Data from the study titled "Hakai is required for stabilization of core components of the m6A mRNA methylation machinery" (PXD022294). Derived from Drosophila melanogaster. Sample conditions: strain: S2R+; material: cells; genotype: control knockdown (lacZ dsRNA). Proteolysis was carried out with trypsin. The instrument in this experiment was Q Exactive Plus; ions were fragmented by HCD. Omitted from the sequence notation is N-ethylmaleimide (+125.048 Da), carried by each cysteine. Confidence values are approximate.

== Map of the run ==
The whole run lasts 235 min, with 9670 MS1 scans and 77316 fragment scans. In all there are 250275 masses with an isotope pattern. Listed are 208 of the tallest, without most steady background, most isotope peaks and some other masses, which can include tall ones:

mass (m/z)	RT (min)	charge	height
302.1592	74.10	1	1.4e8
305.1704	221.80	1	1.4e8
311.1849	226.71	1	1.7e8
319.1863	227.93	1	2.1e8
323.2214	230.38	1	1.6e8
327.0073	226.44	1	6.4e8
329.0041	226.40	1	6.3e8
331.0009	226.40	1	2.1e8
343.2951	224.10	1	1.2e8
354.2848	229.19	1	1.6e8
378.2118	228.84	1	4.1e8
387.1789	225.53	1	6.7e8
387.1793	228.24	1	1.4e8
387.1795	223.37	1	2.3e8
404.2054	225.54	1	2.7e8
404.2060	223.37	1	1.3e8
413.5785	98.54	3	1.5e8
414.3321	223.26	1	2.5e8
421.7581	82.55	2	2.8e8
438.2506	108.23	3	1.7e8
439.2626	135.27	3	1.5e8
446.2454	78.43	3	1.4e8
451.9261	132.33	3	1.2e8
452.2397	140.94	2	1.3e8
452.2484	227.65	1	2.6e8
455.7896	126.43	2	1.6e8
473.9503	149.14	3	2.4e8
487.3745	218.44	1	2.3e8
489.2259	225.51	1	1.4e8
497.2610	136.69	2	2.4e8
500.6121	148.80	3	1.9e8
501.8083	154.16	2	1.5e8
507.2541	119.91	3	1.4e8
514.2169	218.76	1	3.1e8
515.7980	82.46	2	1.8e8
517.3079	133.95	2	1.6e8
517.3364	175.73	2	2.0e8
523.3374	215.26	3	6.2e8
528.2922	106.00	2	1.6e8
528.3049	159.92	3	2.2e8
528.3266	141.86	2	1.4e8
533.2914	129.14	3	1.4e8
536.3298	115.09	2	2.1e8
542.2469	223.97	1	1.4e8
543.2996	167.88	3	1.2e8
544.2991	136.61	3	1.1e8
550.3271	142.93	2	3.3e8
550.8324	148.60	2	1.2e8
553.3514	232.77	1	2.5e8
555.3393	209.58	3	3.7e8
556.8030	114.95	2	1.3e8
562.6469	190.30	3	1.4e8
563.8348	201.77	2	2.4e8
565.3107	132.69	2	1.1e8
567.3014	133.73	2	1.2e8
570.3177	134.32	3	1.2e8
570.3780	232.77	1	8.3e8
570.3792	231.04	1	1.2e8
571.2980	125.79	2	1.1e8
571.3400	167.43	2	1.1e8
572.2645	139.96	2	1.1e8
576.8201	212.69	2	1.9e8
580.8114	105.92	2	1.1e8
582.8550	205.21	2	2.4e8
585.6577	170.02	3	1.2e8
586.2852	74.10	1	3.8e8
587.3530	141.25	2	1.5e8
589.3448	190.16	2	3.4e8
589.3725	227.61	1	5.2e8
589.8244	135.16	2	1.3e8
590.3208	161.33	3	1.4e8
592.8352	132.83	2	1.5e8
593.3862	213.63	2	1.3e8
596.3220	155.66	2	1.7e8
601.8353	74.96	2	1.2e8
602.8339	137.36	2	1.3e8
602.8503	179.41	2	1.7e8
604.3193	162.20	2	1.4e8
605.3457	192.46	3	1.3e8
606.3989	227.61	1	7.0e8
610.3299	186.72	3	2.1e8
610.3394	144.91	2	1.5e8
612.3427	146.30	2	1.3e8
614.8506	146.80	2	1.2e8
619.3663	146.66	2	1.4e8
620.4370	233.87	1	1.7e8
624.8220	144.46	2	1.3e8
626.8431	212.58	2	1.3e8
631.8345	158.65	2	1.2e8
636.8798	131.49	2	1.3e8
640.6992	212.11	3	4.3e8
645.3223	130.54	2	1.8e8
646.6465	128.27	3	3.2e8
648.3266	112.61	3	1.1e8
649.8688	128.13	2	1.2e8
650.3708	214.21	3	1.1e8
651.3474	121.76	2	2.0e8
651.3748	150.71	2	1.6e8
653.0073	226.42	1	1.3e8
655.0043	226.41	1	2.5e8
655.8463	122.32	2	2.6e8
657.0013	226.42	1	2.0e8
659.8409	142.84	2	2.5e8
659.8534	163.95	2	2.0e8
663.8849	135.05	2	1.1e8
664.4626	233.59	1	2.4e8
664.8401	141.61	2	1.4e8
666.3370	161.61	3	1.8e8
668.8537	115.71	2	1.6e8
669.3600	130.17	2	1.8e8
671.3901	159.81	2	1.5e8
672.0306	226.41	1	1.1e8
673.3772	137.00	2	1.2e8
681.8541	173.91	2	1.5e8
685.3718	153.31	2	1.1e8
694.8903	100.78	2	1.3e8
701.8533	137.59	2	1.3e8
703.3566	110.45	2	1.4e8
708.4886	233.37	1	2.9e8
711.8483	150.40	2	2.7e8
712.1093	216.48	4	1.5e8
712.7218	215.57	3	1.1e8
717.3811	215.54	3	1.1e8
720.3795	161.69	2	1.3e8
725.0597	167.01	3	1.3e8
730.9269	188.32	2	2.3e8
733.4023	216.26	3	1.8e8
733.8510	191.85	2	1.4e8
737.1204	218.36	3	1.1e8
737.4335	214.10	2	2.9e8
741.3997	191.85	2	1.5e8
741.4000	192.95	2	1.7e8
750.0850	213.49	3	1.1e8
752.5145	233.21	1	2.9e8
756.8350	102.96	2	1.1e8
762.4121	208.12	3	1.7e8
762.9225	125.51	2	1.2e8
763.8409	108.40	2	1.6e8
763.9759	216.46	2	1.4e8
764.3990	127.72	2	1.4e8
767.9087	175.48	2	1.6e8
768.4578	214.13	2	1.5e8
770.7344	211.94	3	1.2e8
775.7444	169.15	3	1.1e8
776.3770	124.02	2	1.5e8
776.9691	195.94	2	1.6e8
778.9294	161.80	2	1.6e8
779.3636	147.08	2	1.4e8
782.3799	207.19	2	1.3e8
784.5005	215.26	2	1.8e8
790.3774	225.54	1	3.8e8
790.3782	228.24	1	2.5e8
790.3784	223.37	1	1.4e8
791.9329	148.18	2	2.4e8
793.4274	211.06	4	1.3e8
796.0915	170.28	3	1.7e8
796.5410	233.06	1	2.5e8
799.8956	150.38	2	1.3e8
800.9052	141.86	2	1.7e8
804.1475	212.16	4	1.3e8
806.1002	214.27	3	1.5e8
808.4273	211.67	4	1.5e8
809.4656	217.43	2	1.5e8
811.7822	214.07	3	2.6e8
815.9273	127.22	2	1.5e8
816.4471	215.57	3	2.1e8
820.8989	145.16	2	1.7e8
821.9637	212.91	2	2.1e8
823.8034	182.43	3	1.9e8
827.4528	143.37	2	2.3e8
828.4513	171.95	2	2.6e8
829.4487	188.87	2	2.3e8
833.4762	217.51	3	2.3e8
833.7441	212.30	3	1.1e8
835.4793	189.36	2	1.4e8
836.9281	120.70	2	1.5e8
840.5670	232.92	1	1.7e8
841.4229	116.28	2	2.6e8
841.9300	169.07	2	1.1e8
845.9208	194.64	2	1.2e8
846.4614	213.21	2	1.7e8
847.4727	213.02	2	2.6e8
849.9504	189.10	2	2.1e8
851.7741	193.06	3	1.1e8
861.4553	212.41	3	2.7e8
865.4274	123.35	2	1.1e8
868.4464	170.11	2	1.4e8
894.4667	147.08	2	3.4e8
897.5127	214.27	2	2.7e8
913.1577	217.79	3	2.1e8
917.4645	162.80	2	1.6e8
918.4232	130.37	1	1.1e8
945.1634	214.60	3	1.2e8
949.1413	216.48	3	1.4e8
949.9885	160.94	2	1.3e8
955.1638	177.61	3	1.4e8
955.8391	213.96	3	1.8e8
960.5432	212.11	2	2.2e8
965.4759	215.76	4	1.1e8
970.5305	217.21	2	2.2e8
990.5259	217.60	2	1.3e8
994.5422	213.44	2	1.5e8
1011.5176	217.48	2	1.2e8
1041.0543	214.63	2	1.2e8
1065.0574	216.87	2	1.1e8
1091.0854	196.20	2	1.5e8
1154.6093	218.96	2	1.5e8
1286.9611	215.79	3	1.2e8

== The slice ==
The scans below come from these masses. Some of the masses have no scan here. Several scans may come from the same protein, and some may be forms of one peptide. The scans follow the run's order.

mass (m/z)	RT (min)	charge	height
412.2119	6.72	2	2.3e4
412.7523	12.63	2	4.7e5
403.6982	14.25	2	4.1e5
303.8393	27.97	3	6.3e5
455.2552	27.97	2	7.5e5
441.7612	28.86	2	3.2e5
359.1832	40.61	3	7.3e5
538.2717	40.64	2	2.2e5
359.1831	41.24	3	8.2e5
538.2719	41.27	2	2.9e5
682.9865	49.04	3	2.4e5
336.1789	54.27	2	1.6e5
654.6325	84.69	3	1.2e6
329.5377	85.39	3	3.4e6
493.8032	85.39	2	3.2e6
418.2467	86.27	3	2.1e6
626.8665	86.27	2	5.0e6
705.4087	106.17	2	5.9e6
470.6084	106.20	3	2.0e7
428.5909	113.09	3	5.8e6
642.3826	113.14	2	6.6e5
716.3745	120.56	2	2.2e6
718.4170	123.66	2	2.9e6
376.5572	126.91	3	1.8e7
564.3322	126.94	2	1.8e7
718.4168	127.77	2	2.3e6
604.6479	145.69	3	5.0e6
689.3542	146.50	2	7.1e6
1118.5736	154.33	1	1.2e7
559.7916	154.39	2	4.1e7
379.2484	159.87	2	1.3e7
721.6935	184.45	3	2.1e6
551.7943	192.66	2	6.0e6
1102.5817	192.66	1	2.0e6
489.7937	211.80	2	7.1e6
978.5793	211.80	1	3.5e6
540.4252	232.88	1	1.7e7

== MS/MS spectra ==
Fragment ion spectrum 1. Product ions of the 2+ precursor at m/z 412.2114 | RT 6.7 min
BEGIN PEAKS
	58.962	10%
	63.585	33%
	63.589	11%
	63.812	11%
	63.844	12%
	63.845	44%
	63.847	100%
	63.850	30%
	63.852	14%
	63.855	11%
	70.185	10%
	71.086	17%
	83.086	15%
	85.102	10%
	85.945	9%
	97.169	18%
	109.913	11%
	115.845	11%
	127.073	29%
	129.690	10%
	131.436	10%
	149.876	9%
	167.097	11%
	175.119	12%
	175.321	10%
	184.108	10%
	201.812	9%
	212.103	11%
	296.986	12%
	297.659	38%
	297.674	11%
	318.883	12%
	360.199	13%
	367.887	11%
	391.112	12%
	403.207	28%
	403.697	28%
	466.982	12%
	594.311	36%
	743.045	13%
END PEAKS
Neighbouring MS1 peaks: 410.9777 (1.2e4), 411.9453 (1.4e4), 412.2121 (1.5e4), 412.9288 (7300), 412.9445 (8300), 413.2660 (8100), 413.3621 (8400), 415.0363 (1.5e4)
Matches:
1. QTPHANR - 0.85
Source protein: very-long-chain enoyl-CoA reductase (Sc2-RA, B6IDR5)
Peak identities: 175.12 is y1; 212.10 is b2-H2O; 297.66 is y5^2+; 360.20 is y3; 403.21 is precursor-H2O^2+; 403.70 is precursor-NH3^2+; 594.31 is y5

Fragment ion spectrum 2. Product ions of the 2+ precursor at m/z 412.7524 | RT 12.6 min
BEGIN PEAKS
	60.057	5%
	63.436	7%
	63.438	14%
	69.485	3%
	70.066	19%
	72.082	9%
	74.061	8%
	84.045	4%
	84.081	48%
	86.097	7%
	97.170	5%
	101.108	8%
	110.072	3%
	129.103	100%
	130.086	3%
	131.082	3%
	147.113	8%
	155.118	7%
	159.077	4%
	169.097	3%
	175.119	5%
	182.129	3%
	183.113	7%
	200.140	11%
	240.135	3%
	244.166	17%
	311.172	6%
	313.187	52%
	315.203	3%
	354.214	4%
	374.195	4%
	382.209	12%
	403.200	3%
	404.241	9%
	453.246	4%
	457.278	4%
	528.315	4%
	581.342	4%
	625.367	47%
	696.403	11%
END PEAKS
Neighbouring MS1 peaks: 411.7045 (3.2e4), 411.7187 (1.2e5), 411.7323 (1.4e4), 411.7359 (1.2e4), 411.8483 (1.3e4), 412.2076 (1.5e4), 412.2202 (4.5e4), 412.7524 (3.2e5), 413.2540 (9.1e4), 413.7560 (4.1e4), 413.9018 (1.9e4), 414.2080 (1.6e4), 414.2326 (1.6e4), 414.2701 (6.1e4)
Matches:
1. KAPAAAAPK - 0.99
Source protein: Large ribosomal subunit protein eL22 (RpL22, P50887)
Peak identities: 70.07 is Imm-P; 84.08 is Imm-K-NH3; 101.11 is a1; 129.10 is y1-H2O; 130.09 is y1-NH3; 147.11 is y1; 169.10 is int. AP; 182.13 is b2-H2O; 183.11 is b2-NH3; 200.14 is b2; 240.14 is int. APA; 244.17 is y2; 311.17 is int. APAA; 313.19 is y7^2+; 315.20 is y3; 382.21 is int. PAAAA; 404.24 is precursor-NH3^2+; 457.28 is y5; 528.32 is y6; 581.34 is b7; 625.37 is y7; 696.40 is y8

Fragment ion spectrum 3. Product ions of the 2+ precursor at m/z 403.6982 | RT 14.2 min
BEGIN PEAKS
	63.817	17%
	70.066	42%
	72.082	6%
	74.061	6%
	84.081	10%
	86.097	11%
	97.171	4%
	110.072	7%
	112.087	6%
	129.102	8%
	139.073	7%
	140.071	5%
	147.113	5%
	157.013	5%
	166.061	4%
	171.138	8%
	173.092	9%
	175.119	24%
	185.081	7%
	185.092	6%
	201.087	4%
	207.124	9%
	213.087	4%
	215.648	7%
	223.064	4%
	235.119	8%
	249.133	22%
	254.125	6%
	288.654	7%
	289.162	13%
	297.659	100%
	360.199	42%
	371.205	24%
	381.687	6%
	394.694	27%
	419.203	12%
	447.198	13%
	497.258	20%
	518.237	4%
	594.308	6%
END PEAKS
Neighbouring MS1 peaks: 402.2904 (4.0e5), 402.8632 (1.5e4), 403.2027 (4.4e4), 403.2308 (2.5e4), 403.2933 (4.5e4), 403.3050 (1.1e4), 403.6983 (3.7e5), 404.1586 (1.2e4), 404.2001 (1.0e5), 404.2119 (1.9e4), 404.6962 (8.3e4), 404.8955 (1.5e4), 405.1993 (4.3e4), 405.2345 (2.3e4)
Against scan 1, the neutral mass is about 17.03 Da lighter. Recurring here: scan 1's y1, y3, y5 and y5^2+.
Matches:
1. [-17.0265]-QTPHANR - 0.99
Source protein: very-long-chain enoyl-CoA reductase (Sc2-RA, B6IDR5)
Peak identities: 70.07 is Imm-P; 74.06 is Imm-T; 110.07 is Imm-H; 112.09 is Imm-R-NH3; 175.12 is y1; 185.09 is a2; 207.12 is int. PH-CO; 213.09 is b2; 235.12 is int. PH; 249.13 is y4^2+; 289.16 is y2; 297.66 is y5^2+; 360.20 is y3; 394.69 is precursor-H2O^2+; 419.20 is a4; 447.20 is b4; 497.26 is y4; 518.24 is b5; 594.31 is y5

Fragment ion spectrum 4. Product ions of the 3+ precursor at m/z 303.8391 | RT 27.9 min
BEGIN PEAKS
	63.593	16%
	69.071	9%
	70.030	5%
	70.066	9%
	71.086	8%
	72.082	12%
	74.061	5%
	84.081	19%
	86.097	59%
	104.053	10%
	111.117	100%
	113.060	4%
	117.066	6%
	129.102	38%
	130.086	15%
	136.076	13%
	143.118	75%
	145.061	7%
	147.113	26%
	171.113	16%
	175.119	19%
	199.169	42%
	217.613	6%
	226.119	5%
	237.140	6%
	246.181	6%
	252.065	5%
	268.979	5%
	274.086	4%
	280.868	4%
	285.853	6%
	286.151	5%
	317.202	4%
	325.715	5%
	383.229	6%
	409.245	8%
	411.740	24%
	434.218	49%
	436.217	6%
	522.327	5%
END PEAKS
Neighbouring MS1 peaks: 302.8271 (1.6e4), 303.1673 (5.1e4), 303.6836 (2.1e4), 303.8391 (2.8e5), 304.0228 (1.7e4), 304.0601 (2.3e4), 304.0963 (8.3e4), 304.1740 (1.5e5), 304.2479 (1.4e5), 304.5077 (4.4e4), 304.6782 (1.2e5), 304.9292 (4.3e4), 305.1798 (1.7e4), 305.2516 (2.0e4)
Matches:
1. SGDKIYVK - 0.99
Source protein: very-long-chain enoyl-CoA reductase (Sc2-RA, B6IDR5)
Peak identities: 72.08 is Imm-V; 74.06 is y1^2+; 84.08 is Imm-K-NH3; 86.10 is Imm-L/I; 117.07 is a2; 129.10 is y1-H2O; 130.09 is y1-NH3; 136.08 is Imm-Y; 145.06 is b2; 147.11 is y1; 246.18 is y2; 317.20 is y5-NH3^2+; 325.72 is y5^2+; 383.23 is y6^2+; 409.25 is y3; 411.74 is y7^2+; 522.33 is y4

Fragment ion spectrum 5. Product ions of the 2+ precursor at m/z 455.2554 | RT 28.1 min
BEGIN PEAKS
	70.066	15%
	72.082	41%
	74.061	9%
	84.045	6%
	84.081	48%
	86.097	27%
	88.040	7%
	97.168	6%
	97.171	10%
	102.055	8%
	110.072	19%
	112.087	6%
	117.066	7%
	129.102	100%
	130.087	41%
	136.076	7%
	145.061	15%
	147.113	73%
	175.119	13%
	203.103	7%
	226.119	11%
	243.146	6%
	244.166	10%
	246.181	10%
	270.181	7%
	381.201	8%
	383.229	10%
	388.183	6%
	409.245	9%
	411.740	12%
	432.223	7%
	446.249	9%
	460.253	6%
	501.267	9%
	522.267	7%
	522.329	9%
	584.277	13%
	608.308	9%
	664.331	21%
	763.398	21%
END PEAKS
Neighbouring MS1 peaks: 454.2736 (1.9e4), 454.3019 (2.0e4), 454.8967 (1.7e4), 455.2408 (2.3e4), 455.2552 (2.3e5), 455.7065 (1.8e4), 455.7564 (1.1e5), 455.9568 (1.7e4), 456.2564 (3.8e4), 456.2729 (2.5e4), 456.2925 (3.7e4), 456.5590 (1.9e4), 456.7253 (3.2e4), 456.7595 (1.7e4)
Same neutral mass as scan 4, in a different charge state and at about the same time. The peaks in common include scan 4's b2, y1, y2, y3, y4, y6^2+ and y7^2+.
Matches:
1. SGDKIYVK - 0.99
Source protein: very-long-chain enoyl-CoA reductase (Sc2-RA, B6IDR5)
Peak identities: 72.08 is Imm-V; 84.08 is Imm-K-NH3; 86.10 is Imm-L/I; 88.04 is Imm-D; 117.07 is a2; 129.10 is y1-H2O; 130.09 is y1-NH3; 136.08 is Imm-Y; 145.06 is b2; 147.11 is y1; 246.18 is y2; 383.23 is y6^2+; 388.18 is b4; 409.25 is y3; 411.74 is y7^2+; 446.25 is precursor-H2O^2+; 501.27 is b5; 522.33 is y4; 664.33 is b6; 763.40 is b7

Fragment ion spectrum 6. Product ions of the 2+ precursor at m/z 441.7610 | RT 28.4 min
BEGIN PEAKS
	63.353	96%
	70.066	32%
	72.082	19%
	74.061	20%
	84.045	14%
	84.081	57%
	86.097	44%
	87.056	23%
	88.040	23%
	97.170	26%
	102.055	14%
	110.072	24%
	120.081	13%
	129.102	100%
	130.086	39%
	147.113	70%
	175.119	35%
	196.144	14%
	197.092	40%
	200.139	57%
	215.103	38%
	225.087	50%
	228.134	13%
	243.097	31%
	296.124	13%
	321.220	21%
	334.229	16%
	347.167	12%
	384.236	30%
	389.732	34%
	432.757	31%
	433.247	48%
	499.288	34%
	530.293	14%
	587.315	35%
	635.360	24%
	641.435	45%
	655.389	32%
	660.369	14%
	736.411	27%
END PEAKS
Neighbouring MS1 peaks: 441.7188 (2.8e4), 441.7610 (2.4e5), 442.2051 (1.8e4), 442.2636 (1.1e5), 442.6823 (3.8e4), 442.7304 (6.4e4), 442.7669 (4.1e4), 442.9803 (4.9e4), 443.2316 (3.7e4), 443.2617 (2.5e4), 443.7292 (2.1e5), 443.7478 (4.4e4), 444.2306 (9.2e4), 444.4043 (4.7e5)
Matches:
1. NLRPPGTK - 0.99
Source protein: very-long-chain enoyl-CoA reductase (Sc2-RA, B6IDR5)
Peak identities: 70.07 is Imm-P; 74.06 is Imm-T; 84.08 is Imm-K-NH3; 86.10 is Imm-L/I; 87.06 is a1; 129.10 is y1-H2O; 130.09 is y1-NH3; 147.11 is y1; 200.14 is a2; 228.13 is b2; 384.24 is b3; 432.76 is precursor-H2O^2+; 433.25 is precursor-NH3^2+; 499.29 is y5; 635.36 is b6; 655.39 is y6; 736.41 is b7

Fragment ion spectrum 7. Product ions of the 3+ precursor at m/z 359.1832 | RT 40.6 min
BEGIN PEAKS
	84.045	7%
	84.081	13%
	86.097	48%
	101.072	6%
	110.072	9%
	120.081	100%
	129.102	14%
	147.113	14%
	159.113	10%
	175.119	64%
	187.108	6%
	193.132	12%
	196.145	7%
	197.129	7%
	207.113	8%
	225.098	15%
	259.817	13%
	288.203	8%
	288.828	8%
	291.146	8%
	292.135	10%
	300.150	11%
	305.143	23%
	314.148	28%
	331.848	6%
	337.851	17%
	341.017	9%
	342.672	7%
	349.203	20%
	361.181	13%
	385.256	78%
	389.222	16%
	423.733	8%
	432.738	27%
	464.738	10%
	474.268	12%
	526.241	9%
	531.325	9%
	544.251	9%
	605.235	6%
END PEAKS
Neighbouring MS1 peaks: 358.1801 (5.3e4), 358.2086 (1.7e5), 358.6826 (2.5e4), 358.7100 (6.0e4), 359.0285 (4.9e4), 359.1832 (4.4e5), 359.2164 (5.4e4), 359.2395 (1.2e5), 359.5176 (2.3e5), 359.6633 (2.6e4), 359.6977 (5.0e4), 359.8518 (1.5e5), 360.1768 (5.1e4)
Matches:
1. FSHATM[+15.9949]PLR - 0.99
Source protein: very-long-chain enoyl-CoA reductase (Sc2-RA, B6IDR5)
Peak identities: 86.10 is Imm-L/I; 110.07 is Imm-H; 120.08 is Imm-F; 175.12 is y1; 193.13 is y3^2+; 207.11 is a2; 225.10 is int. SH; 288.20 is y2; 337.85 is precursor-CH4SO^3+; 385.26 is y3; 432.74 is y8-CH4SO^2+; 464.74 is y8^2+; 526.24 is b5-H2O; 544.25 is b5

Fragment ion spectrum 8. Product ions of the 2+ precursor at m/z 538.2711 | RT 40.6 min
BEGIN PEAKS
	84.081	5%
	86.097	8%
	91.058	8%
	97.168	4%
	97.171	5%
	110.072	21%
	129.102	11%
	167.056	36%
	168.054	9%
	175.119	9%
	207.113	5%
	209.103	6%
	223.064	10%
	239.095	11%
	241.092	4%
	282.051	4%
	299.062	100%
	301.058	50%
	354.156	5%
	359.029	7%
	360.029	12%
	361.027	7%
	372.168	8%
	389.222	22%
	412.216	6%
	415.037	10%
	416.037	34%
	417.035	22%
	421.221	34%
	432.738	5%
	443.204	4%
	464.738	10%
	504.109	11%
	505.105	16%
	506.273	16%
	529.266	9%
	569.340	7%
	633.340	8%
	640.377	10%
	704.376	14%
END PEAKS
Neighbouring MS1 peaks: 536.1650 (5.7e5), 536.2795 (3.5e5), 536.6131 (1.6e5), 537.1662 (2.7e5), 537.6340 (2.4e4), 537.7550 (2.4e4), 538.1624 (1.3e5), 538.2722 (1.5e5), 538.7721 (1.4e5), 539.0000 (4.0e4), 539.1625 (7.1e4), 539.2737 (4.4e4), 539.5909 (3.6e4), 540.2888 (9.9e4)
Matches:
1. FSHATM[+15.9949]PLR - 0.99
Source protein: very-long-chain enoyl-CoA reductase (Sc2-RA, B6IDR5)
Peak identities: 86.10 is Imm-L/I; 110.07 is Imm-H; 175.12 is y1; 207.11 is a2; 354.16 is b3-H2O; 372.17 is b3; 389.22 is y7-CH4SO^2+; 412.22 is y7-H2O^2+; 421.22 is y7^2+; 432.74 is y8-CH4SO^2+; 443.20 is b4; 464.74 is y8^2+; 506.27 is precursor-CH4SO^2+; 529.27 is precursor-H2O^2+; 569.34 is y5-CH4SO; 633.34 is y5; 640.38 is y6-CH4SO; 704.38 is y6

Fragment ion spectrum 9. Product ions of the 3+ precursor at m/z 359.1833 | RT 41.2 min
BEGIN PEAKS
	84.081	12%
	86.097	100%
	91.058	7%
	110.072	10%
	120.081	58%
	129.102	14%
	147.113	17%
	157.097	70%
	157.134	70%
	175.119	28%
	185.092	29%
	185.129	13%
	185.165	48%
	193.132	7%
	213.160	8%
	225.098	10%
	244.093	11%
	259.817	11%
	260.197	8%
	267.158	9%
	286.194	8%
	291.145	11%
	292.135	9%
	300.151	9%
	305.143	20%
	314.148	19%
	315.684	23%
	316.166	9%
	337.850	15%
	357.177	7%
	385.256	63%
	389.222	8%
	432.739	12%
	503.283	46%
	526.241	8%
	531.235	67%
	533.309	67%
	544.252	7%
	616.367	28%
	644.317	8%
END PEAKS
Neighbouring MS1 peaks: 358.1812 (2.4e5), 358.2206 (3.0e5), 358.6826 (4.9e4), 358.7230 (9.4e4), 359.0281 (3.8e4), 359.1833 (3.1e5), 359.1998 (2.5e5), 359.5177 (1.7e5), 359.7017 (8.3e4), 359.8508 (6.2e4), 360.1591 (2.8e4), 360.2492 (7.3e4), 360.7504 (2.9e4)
The same precursor as scan 7. Shared peaks include that scan's b5, y1, y3 and y3^2+.
Matches:
1. FSHATM[+15.9949]PLR - 0.90
Source protein: very-long-chain enoyl-CoA reductase (Sc2-RA, B6IDR5)
Peak identities: 86.10 is Imm-L/I; 110.07 is Imm-H; 120.08 is Imm-F; 175.12 is y1; 193.13 is y3^2+; 337.85 is precursor-CH4SO^3+; 385.26 is y3; 526.24 is b5-H2O; 544.25 is b5

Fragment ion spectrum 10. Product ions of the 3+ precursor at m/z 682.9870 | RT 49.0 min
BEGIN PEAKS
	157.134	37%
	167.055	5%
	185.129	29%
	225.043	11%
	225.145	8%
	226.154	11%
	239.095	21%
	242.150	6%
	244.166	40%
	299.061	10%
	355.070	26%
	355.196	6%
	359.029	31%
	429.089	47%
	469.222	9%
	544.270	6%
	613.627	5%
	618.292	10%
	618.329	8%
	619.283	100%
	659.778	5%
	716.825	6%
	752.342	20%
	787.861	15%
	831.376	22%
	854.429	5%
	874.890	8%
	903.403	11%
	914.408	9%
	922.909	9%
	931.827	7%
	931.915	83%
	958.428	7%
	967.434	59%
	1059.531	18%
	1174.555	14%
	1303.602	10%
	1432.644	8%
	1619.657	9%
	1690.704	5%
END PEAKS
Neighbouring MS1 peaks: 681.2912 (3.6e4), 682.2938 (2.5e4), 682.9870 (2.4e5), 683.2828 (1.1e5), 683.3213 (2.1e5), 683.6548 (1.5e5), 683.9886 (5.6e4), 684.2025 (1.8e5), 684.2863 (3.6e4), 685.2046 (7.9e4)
Matches:
1. IAGGSSAAEEDGAEEKTAEPK - 0.99
Source protein: Nuclear pore complex protein Nup50 (Nup50, Q7K0D8)
Peak identities: 157.13 is a2; 185.13 is b2; 226.15 is y2-H2O; 242.15 is b3; 244.17 is y2; 355.20 is y3-H2O; 544.27 is b7; 716.83 is y13^2+; 752.34 is y14^2+; 787.86 is y15^2+; 831.38 is y16^2+; 874.89 is y17^2+; 903.40 is y18^2+; 922.91 is y19-H2O^2+; 931.92 is y19^2+; 958.43 is y20-H2O^2+; 967.43 is y20^2+; 1059.53 is y10; 1174.56 is y11; 1303.60 is y12; 1432.64 is y13

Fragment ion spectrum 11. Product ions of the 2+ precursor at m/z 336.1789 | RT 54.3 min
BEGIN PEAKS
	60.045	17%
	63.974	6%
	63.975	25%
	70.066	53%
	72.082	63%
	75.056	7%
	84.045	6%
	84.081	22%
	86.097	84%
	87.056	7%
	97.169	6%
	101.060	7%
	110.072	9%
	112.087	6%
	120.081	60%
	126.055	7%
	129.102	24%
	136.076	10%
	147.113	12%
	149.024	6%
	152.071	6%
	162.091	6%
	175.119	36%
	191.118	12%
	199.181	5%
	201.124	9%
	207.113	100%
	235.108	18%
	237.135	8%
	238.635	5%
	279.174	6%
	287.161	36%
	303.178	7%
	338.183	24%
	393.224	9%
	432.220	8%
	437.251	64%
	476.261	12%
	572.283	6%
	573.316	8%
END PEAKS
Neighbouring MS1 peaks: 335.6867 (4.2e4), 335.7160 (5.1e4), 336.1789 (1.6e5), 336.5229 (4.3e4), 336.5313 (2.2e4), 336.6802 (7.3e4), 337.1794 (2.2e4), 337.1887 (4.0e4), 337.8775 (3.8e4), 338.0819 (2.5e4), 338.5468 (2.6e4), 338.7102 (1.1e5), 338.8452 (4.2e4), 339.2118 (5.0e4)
Matches: unidentified

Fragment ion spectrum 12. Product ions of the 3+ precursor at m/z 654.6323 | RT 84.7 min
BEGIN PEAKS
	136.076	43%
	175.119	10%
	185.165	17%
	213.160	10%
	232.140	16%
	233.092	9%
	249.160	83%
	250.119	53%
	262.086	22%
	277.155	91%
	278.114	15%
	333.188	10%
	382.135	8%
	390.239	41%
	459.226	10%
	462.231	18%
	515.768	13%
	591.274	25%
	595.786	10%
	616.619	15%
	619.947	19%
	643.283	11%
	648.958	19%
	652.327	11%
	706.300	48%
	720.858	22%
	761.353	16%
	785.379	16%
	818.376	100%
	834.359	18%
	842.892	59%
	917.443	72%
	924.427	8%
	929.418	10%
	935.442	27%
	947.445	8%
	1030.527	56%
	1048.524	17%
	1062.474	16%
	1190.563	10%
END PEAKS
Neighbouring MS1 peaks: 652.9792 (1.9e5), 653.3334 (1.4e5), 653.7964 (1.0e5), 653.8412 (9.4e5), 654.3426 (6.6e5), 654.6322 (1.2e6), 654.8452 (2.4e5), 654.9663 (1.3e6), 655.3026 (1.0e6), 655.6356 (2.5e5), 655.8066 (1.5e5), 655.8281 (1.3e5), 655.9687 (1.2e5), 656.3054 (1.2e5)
Matches:
1. NYDEHLKDLQDEESAR - 0.99
Source protein: Nuclear pore complex protein Nup50 (Nup50, Q7K0D8)
Peak identities: 136.08 is Imm-Y; 175.12 is y1; 250.12 is a2; 278.11 is b2; 333.19 is y3; 382.14 is int. DEH; 462.23 is y4; 591.27 is y5; 595.79 is y10^2+; 616.62 is y15^3+; 648.96 is precursor-NH3^3+; 652.33 is y11^2+; 706.30 is y6; 720.86 is y12^2+; 785.38 is y13^2+; 834.36 is y7; 842.89 is y14^2+; 924.43 is y15^2+; 947.45 is y8; 1062.47 is y9; 1190.56 is y10

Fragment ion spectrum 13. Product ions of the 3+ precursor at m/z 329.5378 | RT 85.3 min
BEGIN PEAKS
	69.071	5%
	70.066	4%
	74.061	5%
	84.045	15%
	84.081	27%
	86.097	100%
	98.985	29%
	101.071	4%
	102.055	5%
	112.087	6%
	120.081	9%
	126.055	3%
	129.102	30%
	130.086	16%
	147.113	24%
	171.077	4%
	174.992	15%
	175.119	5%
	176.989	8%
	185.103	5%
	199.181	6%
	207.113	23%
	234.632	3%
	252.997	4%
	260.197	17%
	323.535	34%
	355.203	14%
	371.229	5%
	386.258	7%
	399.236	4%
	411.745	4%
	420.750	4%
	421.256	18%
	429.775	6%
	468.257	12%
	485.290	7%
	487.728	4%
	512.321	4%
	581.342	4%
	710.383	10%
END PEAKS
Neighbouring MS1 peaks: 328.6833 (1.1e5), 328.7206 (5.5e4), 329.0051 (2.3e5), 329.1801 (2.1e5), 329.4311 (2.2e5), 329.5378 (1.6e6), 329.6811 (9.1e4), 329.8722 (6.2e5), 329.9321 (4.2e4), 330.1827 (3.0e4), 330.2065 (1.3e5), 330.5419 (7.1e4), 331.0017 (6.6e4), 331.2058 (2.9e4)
Matches:
1. QSLRLELK - 0.90
Source protein: very-long-chain enoyl-CoA reductase (Sc2-RA, B6IDR5)
Peak identities: 74.06 is y1^2+; 84.05 is Imm-E-H2O; 84.08 is Imm-K-NH3; 86.10 is Imm-L/I; 101.07 is a1; 102.06 is Imm-E; 112.09 is Imm-R-NH3; 129.10 is y1-H2O; 130.09 is y1-NH3; 147.11 is y1; 234.63 is b4-NH3^2+; 260.20 is y2; 323.54 is precursor-H2O^3+; 355.20 is b6-H2O^2+; 371.23 is y3-H2O; 386.26 is y6^2+; 399.24 is int. RLE; 411.75 is b7-H2O^2+; 420.75 is b7^2+; 429.78 is y7^2+; 468.26 is b4-NH3; 512.32 is int. LRLE; 581.34 is b5-NH3; 710.38 is b6-NH3

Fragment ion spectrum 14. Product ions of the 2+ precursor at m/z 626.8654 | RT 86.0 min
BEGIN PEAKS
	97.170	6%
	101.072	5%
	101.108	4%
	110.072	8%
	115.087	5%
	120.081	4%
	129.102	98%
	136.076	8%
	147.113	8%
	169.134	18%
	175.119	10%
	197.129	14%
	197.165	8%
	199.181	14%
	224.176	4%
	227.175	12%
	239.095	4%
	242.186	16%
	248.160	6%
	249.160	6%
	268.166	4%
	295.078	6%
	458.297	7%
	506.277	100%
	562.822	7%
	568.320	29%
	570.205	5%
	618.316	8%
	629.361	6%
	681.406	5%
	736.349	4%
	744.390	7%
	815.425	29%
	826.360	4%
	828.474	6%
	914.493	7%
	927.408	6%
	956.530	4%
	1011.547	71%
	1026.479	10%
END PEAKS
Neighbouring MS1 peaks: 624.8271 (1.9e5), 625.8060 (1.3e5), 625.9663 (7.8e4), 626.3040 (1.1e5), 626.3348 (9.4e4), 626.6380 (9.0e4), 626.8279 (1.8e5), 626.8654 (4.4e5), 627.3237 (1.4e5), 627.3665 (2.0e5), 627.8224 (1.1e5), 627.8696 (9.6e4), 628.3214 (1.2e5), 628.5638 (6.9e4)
Matches:
1. KIPVADGNPLTK - 0.99
Source protein: very-long-chain enoyl-CoA reductase (Sc2-RA, B6IDR5)
Peak identities: 101.11 is a1; 129.10 is y1-H2O; 147.11 is y1; 169.13 is int. PV-CO; 197.13 is int. PV; 224.18 is b2-H2O; 242.19 is b2; 248.16 is y2; 268.17 is int. PVA; 458.30 is y4; 506.28 is y10^2+; 562.82 is y11^2+; 629.36 is y6; 744.39 is y7; 815.43 is y8; 914.49 is y9; 1011.55 is y10

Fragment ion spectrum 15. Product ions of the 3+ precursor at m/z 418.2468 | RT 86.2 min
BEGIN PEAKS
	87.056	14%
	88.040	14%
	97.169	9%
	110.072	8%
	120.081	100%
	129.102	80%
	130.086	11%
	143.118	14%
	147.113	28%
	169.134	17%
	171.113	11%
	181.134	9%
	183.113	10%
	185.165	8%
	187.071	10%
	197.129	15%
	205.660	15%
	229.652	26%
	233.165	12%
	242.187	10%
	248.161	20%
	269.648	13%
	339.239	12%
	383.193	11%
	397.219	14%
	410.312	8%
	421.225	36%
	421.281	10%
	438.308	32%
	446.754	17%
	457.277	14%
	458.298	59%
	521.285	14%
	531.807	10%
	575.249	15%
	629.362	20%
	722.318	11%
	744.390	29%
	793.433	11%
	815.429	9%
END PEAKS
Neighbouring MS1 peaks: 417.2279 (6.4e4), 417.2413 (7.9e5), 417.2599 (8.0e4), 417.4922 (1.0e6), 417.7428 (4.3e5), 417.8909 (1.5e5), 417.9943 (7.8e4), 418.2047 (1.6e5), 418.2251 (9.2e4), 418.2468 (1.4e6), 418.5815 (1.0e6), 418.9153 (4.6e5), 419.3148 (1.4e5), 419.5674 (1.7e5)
Same neutral mass as scan 14, at another charge and at about the same time. Recurring here: scan 14's b2, y1, y2, y4, y6, y7 and y8.
Matches:
1. KIPVADGNPLTK - 0.99
Source protein: very-long-chain enoyl-CoA reductase (Sc2-RA, B6IDR5)
Peak identities: 87.06 is Imm-N; 88.04 is Imm-D; 129.10 is y1-H2O; 130.09 is y1-NH3; 147.11 is y1; 229.65 is y4^2+; 242.19 is b2; 248.16 is y2; 339.24 is b3; 383.19 is int. PVAD; 410.31 is a4; 421.28 is b4-NH3; 438.31 is b4; 458.30 is y4; 629.36 is y6; 744.39 is y7; 815.43 is y8

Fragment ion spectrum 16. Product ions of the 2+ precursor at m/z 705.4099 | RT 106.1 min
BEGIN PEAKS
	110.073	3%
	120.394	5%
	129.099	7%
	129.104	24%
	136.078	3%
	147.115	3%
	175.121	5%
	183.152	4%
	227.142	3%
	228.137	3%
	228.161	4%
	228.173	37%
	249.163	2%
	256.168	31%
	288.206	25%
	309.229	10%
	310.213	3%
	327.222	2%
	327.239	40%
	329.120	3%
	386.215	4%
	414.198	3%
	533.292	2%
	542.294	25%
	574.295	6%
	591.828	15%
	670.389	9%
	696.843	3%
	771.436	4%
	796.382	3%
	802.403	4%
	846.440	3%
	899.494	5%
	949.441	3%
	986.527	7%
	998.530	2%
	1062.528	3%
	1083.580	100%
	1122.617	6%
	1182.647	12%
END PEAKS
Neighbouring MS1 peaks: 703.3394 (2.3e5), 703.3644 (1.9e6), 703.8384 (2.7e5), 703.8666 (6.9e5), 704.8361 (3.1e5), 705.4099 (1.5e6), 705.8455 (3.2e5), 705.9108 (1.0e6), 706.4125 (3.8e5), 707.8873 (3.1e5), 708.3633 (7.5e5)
Matches:
1. VKVPSGATPIGDLR - 0.99
Source protein: very-long-chain enoyl-CoA reductase (Sc2-RA, B6IDR5)
Peak identities: 175.12 is y1; 228.17 is b2; 288.21 is y2; 309.23 is b3-H2O; 310.21 is b3-NH3; 327.24 is b3; 414.20 is int. PSGAT; 533.29 is y11-H2O^2+; 542.29 is y11^2+; 591.83 is y12^2+; 670.39 is y6; 771.44 is y7; 899.49 is y9; 986.53 is y10; 1083.58 is y11; 1122.62 is b12; 1182.65 is y12

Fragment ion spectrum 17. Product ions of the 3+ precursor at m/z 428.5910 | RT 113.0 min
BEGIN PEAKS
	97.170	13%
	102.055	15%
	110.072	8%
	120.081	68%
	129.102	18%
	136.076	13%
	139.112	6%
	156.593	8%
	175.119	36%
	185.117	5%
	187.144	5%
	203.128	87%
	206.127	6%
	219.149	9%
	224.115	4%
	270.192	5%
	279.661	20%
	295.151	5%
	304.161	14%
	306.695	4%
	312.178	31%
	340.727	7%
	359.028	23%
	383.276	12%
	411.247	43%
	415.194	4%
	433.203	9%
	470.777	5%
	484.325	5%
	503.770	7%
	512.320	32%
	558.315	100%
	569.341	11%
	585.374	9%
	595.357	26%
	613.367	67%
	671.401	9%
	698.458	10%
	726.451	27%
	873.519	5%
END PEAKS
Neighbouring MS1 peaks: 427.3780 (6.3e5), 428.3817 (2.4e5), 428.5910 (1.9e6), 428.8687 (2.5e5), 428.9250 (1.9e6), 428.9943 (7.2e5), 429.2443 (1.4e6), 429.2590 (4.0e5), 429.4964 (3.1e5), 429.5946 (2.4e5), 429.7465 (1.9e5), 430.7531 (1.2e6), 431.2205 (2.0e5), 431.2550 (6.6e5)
Matches:
1. RLLETIFVHR - 0.99
Source protein: very-long-chain enoyl-CoA reductase (Sc2-RA, B6IDR5)
Peak identities: 102.06 is Imm-E; 110.07 is Imm-H; 120.08 is Imm-F; 156.59 is y2^2+; 175.12 is y1; 206.13 is y3^2+; 270.19 is b2; 279.66 is y4^2+; 295.15 is y2-NH3; 312.18 is y2; 383.28 is b3; 411.25 is y3; 484.33 is a4; 512.32 is b4; 558.32 is y4; 585.37 is a5; 595.36 is b5-H2O; 613.37 is b5; 671.40 is y5; 698.46 is a6; 726.45 is b6; 873.52 is b7

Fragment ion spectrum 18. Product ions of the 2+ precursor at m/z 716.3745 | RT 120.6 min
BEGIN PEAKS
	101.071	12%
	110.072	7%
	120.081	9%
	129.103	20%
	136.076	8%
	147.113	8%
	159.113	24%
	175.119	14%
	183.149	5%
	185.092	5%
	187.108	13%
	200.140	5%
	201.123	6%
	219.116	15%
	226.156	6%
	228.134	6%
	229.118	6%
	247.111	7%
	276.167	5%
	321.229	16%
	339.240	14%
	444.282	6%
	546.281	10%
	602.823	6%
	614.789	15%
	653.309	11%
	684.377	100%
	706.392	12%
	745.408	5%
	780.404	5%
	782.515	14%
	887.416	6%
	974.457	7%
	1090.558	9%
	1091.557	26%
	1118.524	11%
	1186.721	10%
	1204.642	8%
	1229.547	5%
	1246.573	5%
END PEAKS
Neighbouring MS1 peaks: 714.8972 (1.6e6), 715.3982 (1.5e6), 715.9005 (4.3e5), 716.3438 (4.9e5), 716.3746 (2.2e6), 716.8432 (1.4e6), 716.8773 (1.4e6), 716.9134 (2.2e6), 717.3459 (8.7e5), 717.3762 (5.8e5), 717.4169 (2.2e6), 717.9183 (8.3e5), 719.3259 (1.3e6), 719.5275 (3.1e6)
Matches: unassigned

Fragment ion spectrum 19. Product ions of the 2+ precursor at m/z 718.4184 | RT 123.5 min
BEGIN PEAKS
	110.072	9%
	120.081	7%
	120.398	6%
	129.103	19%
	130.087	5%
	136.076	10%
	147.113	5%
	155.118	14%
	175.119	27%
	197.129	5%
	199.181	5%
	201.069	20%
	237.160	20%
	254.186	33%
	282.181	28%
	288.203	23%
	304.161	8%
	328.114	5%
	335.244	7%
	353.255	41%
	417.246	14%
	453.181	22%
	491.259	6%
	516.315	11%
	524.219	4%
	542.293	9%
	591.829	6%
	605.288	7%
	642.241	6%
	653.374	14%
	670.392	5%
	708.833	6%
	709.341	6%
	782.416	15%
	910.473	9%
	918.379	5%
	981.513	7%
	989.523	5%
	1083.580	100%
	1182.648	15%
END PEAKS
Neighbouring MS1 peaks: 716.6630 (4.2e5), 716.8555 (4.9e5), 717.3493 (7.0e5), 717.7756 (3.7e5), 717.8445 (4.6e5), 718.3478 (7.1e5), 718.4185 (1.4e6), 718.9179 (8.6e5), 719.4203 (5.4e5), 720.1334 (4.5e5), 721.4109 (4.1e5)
Matches:
1. [+26.0157]-VKVPSGATPIGDLR - 0.35
Source protein: very-long-chain enoyl-CoA reductase (Sc2-RA, B6IDR5), if the peptide is right
Peak identities: 175.12 is y1; 197.13 is int. VP; 237.16 is b2-NH3; 254.19 is b2; 288.20 is y2; 335.24 is b3-H2O; 353.26 is b3; 542.29 is y11^2+; 591.83 is y12^2+; 670.39 is y6; 1083.58 is y11; 1182.65 is y12

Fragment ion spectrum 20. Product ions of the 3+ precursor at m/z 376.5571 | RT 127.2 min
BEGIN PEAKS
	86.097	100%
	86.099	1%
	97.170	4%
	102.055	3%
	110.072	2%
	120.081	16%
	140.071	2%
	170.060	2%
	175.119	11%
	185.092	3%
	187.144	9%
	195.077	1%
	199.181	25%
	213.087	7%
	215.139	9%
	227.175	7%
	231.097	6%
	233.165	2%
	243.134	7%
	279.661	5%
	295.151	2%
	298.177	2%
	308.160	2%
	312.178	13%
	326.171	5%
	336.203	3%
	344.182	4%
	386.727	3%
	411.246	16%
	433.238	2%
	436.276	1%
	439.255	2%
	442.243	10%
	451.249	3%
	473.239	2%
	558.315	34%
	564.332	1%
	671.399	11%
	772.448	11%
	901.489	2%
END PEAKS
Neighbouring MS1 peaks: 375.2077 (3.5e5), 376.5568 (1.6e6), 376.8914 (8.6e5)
Relative to scan 17, this peptide measures about 156.10 Da lighter. Shared peaks include scan 17's y1, y2, y3, y4, y4^2+ and y5. Moved by the same mass: scan 17's b3 to 227.18 (b2 here).
Matches:
1. LLETIFVHR - 0.99
Source protein: very-long-chain enoyl-CoA reductase (Sc2-RA, B6IDR5)
Peak identities: 86.10 is Imm-L/I; 102.06 is Imm-E; 110.07 is Imm-H; 120.08 is Imm-F; 175.12 is y1; 187.14 is int. TI-CO; 199.18 is a2; 213.09 is int. ET-H2O; 215.14 is int. TI; 227.18 is b2; 231.10 is int. ET; 243.13 is int. LE; 279.66 is y4^2+; 295.15 is y2-NH3; 312.18 is y2; 326.17 is int. LET-H2O; 336.20 is y5^2+; 344.18 is int. LET; 386.73 is y6^2+; 411.25 is y3; 439.26 is b4-H2O; 442.24 is y7-H2O^2+; 451.25 is y7^2+; 558.32 is y4; 564.33 is precursor^2+; 671.40 is y5; 772.45 is y6; 901.49 is y7

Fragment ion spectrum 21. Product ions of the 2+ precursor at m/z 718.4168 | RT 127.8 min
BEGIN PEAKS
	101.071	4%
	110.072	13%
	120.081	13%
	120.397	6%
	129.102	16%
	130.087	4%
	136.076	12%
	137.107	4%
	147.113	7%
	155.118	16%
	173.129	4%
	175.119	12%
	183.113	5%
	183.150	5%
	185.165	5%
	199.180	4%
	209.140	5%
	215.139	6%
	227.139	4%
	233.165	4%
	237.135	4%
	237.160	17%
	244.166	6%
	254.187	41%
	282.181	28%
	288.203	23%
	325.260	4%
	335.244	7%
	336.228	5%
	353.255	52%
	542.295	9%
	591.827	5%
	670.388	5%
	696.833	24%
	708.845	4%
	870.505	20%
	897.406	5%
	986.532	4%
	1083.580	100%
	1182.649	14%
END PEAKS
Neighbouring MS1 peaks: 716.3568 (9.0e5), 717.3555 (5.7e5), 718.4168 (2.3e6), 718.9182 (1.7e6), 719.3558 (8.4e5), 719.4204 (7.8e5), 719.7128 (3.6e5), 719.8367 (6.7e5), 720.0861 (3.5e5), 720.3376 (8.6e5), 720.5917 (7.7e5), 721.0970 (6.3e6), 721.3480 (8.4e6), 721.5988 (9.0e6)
Matches:
1. [+26.0157]-VKVPSGATPIGDLR - 0.35
Source protein: very-long-chain enoyl-CoA reductase (Sc2-RA, B6IDR5), if the peptide is right
Peak identities: 175.12 is y1; 237.16 is b2-NH3; 254.19 is b2; 288.20 is y2; 325.26 is a3; 335.24 is b3-H2O; 336.23 is b3-NH3; 353.26 is b3; 542.30 is y11^2+; 591.83 is y12^2+; 670.39 is y6; 986.53 is y10; 1083.58 is y11; 1182.65 is y12

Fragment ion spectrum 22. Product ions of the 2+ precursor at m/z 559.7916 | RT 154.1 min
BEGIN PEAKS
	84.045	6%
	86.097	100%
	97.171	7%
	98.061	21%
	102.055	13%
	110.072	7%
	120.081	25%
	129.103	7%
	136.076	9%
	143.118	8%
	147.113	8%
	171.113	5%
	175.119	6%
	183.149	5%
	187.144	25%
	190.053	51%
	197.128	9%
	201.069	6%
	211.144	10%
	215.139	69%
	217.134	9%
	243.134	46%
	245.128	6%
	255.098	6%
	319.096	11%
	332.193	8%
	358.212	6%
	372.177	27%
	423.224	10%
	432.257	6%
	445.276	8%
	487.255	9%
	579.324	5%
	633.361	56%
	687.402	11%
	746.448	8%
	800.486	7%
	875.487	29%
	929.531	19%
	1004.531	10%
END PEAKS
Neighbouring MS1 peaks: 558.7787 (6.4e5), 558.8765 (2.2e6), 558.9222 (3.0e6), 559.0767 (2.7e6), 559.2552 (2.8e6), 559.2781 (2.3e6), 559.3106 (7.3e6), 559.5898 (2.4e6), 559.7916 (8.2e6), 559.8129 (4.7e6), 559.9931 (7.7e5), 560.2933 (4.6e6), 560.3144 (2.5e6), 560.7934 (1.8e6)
Matches:
1. [+42.0106]-M[+15.9949]ELEILNAK - 0.90
Source protein: very-long-chain enoyl-CoA reductase (Sc2-RA, B6IDR5)
Peak identities: 84.05 is Imm-E-H2O; 86.10 is Imm-L/I; 102.06 is Imm-E; 129.10 is y1-H2O; 147.11 is y1; 190.05 is b1; 255.10 is b2-CH4SO; 319.10 is b2; 332.19 is y3; 372.18 is int. ELE; 445.28 is y4; 687.40 is y6; 800.49 is y7; 929.53 is y8

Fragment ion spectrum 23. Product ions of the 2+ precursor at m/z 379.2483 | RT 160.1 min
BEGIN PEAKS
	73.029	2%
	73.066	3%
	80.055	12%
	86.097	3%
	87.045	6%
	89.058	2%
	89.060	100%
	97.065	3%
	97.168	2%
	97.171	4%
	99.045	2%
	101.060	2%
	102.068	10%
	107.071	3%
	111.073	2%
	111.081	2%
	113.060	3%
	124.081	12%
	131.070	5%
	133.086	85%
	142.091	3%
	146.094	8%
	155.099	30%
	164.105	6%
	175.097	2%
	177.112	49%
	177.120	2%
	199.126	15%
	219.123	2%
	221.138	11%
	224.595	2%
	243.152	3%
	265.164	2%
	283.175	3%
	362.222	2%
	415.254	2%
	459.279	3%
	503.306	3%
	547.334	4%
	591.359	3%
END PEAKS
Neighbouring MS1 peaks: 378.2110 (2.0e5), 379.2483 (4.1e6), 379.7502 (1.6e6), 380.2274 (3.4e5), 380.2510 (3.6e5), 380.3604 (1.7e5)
Matches: no confident match

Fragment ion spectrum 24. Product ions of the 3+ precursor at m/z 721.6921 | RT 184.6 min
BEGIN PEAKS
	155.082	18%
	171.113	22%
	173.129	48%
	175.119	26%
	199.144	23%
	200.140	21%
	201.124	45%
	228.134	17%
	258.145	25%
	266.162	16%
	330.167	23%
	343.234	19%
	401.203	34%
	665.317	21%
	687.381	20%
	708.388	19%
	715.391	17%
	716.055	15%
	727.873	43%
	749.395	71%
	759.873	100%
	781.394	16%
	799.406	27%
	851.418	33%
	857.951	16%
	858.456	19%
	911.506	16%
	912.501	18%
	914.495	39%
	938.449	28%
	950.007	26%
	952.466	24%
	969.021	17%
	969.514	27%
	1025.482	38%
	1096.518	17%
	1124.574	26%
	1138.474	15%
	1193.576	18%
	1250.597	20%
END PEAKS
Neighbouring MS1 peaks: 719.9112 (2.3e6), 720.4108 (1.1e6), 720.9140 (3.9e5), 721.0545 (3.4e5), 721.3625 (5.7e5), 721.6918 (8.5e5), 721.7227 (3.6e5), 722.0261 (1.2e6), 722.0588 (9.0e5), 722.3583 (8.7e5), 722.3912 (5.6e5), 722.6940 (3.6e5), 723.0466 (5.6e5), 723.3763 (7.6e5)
Matches: no confident match

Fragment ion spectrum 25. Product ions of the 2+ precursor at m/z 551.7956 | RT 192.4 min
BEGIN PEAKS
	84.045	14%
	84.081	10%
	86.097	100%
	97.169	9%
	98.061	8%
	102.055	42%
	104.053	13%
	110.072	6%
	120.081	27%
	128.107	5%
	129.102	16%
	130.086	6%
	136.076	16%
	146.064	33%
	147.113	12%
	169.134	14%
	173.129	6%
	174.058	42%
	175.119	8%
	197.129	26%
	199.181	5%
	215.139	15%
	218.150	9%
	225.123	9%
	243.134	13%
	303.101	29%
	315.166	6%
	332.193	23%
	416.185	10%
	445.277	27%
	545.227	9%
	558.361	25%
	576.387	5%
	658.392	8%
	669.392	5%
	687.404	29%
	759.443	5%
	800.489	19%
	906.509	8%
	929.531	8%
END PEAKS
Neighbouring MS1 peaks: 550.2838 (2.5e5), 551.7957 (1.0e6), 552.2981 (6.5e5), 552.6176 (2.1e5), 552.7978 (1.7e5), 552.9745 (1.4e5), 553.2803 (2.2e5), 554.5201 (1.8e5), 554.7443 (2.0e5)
Relative to scan 22, this peptide measures about 15.99 Da lighter. Recurring here: that scan's y1, y3, y4, y6, y7 and y8. Shifted by that mass: that scan's b1 to 174.06, b2 to 303.10.
Matches:
1. [+26.0157]-M[+15.9949]ELEILNAK - 0.90
Source protein: very-long-chain enoyl-CoA reductase (Sc2-RA, B6IDR5)
Peak identities: 84.05 is Imm-E-H2O; 84.08 is Imm-K-NH3; 86.10 is Imm-L/I; 102.06 is Imm-E; 104.05 is Imm-M; 129.10 is y1-H2O; 130.09 is y1-NH3; 146.06 is a1; 147.11 is y1; 174.06 is b1; 215.14 is int. EL-CO; 218.15 is y2; 225.12 is int. EL-H2O; 243.13 is int. EL; 303.10 is b2; 315.17 is y3-NH3; 332.19 is y3; 416.19 is b3; 445.28 is y4; 545.23 is b4; 558.36 is y5; 669.39 is y6-H2O; 687.40 is y6; 800.49 is y7; 929.53 is y8

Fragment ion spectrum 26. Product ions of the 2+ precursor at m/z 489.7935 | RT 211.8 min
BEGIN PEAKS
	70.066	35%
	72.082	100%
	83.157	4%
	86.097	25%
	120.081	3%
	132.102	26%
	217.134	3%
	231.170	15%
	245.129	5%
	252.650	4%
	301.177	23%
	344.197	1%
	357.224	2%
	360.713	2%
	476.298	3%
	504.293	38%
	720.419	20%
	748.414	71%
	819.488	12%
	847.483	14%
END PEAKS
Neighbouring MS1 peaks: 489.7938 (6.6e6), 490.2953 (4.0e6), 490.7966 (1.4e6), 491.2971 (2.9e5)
Matches:
1. RSIFPFVL - 0.99
Source protein: very-long-chain enoyl-CoA reductase (Sc2-RA, B6IDR5)
Peak identities: 70.07 is Imm-P; 72.08 is Imm-V; 86.10 is Imm-L/I; 120.08 is Imm-F; 132.10 is y1; 217.13 is int. FP-CO; 231.17 is y2; 245.13 is int. FP; 252.65 is b4^2+; 301.18 is b5^2+; 344.20 is int. PFV; 357.22 is b3; 476.30 is a4; 504.29 is b4; 720.42 is a6; 748.41 is b6; 819.49 is a7; 847.48 is b7

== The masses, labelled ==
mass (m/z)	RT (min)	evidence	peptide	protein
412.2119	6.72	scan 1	QTPHANR	Sc2-RA
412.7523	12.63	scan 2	KAPAAAAPK	RpL22
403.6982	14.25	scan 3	[-17.0265]-QTPHANR	Sc2-RA
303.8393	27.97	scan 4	SGDKIYVK	Sc2-RA
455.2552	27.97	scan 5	SGDKIYVK	Sc2-RA
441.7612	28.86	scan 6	NLRPPGTK	Sc2-RA
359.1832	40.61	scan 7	FSHATM[+15.9949]PLR	Sc2-RA
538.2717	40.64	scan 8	FSHATM[+15.9949]PLR	Sc2-RA
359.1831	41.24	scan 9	FSHATM[+15.9949]PLR	Sc2-RA
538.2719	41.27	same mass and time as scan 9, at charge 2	FSHATM[+15.9949]PLR	Sc2-RA
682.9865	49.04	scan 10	IAGGSSAAEEDGAEEKTAEPK	Nup50
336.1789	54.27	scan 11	unassigned	-
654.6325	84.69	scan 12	NYDEHLKDLQDEESAR	Nup50
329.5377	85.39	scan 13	QSLRLELK	Sc2-RA
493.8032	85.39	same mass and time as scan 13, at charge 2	QSLRLELK	Sc2-RA
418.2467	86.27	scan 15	KIPVADGNPLTK	Sc2-RA
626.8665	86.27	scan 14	KIPVADGNPLTK	Sc2-RA
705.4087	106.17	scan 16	VKVPSGATPIGDLR	Sc2-RA
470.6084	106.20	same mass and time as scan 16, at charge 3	VKVPSGATPIGDLR	Sc2-RA
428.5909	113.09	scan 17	RLLETIFVHR	Sc2-RA
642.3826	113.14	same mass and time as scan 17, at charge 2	RLLETIFVHR	Sc2-RA
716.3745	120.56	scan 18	unassigned	-
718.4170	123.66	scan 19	[+26.0157]-VKVPSGATPIGDLR (only a guess)	Sc2-RA, if the peptide is right
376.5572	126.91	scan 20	LLETIFVHR	Sc2-RA
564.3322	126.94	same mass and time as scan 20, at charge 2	LLETIFVHR	Sc2-RA
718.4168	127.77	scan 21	[+26.0157]-VKVPSGATPIGDLR (only a guess)	Sc2-RA, if the peptide is right
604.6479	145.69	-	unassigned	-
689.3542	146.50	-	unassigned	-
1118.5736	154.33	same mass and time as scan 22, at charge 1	[+42.0106]-M[+15.9949]ELEILNAK	Sc2-RA
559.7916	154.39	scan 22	[+42.0106]-M[+15.9949]ELEILNAK	Sc2-RA
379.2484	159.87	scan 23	unassigned	-
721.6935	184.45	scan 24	unassigned	-
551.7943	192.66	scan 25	[+26.0157]-M[+15.9949]ELEILNAK	Sc2-RA
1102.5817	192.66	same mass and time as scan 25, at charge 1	[+26.0157]-M[+15.9949]ELEILNAK	Sc2-RA
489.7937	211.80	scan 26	RSIFPFVL	Sc2-RA
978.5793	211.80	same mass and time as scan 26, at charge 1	RSIFPFVL	Sc2-RA
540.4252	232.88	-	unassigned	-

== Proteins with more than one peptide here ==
- Scans 1, 3, 4, 5, 6, 7, 8, 9, 13, 14, 15, 16, 17, 20, 22, 25 and 26: 11 peptides of very-long-chain enoyl-CoA reductase (Sc2-RA, B6IDR5). These scans cover residues 5-13, 21-34, 43-57, 74-81, 141-159, 215-222, 225-236 and 299-306 of its 306 residues. Scans 19 and 21 may belong here too.
- Scans 10 and 12: 2 peptides of Nuclear pore complex protein Nup50 (Nup50, Q7K0D8). These scans cover residues 48-68 and 228-243 of its 564 residues.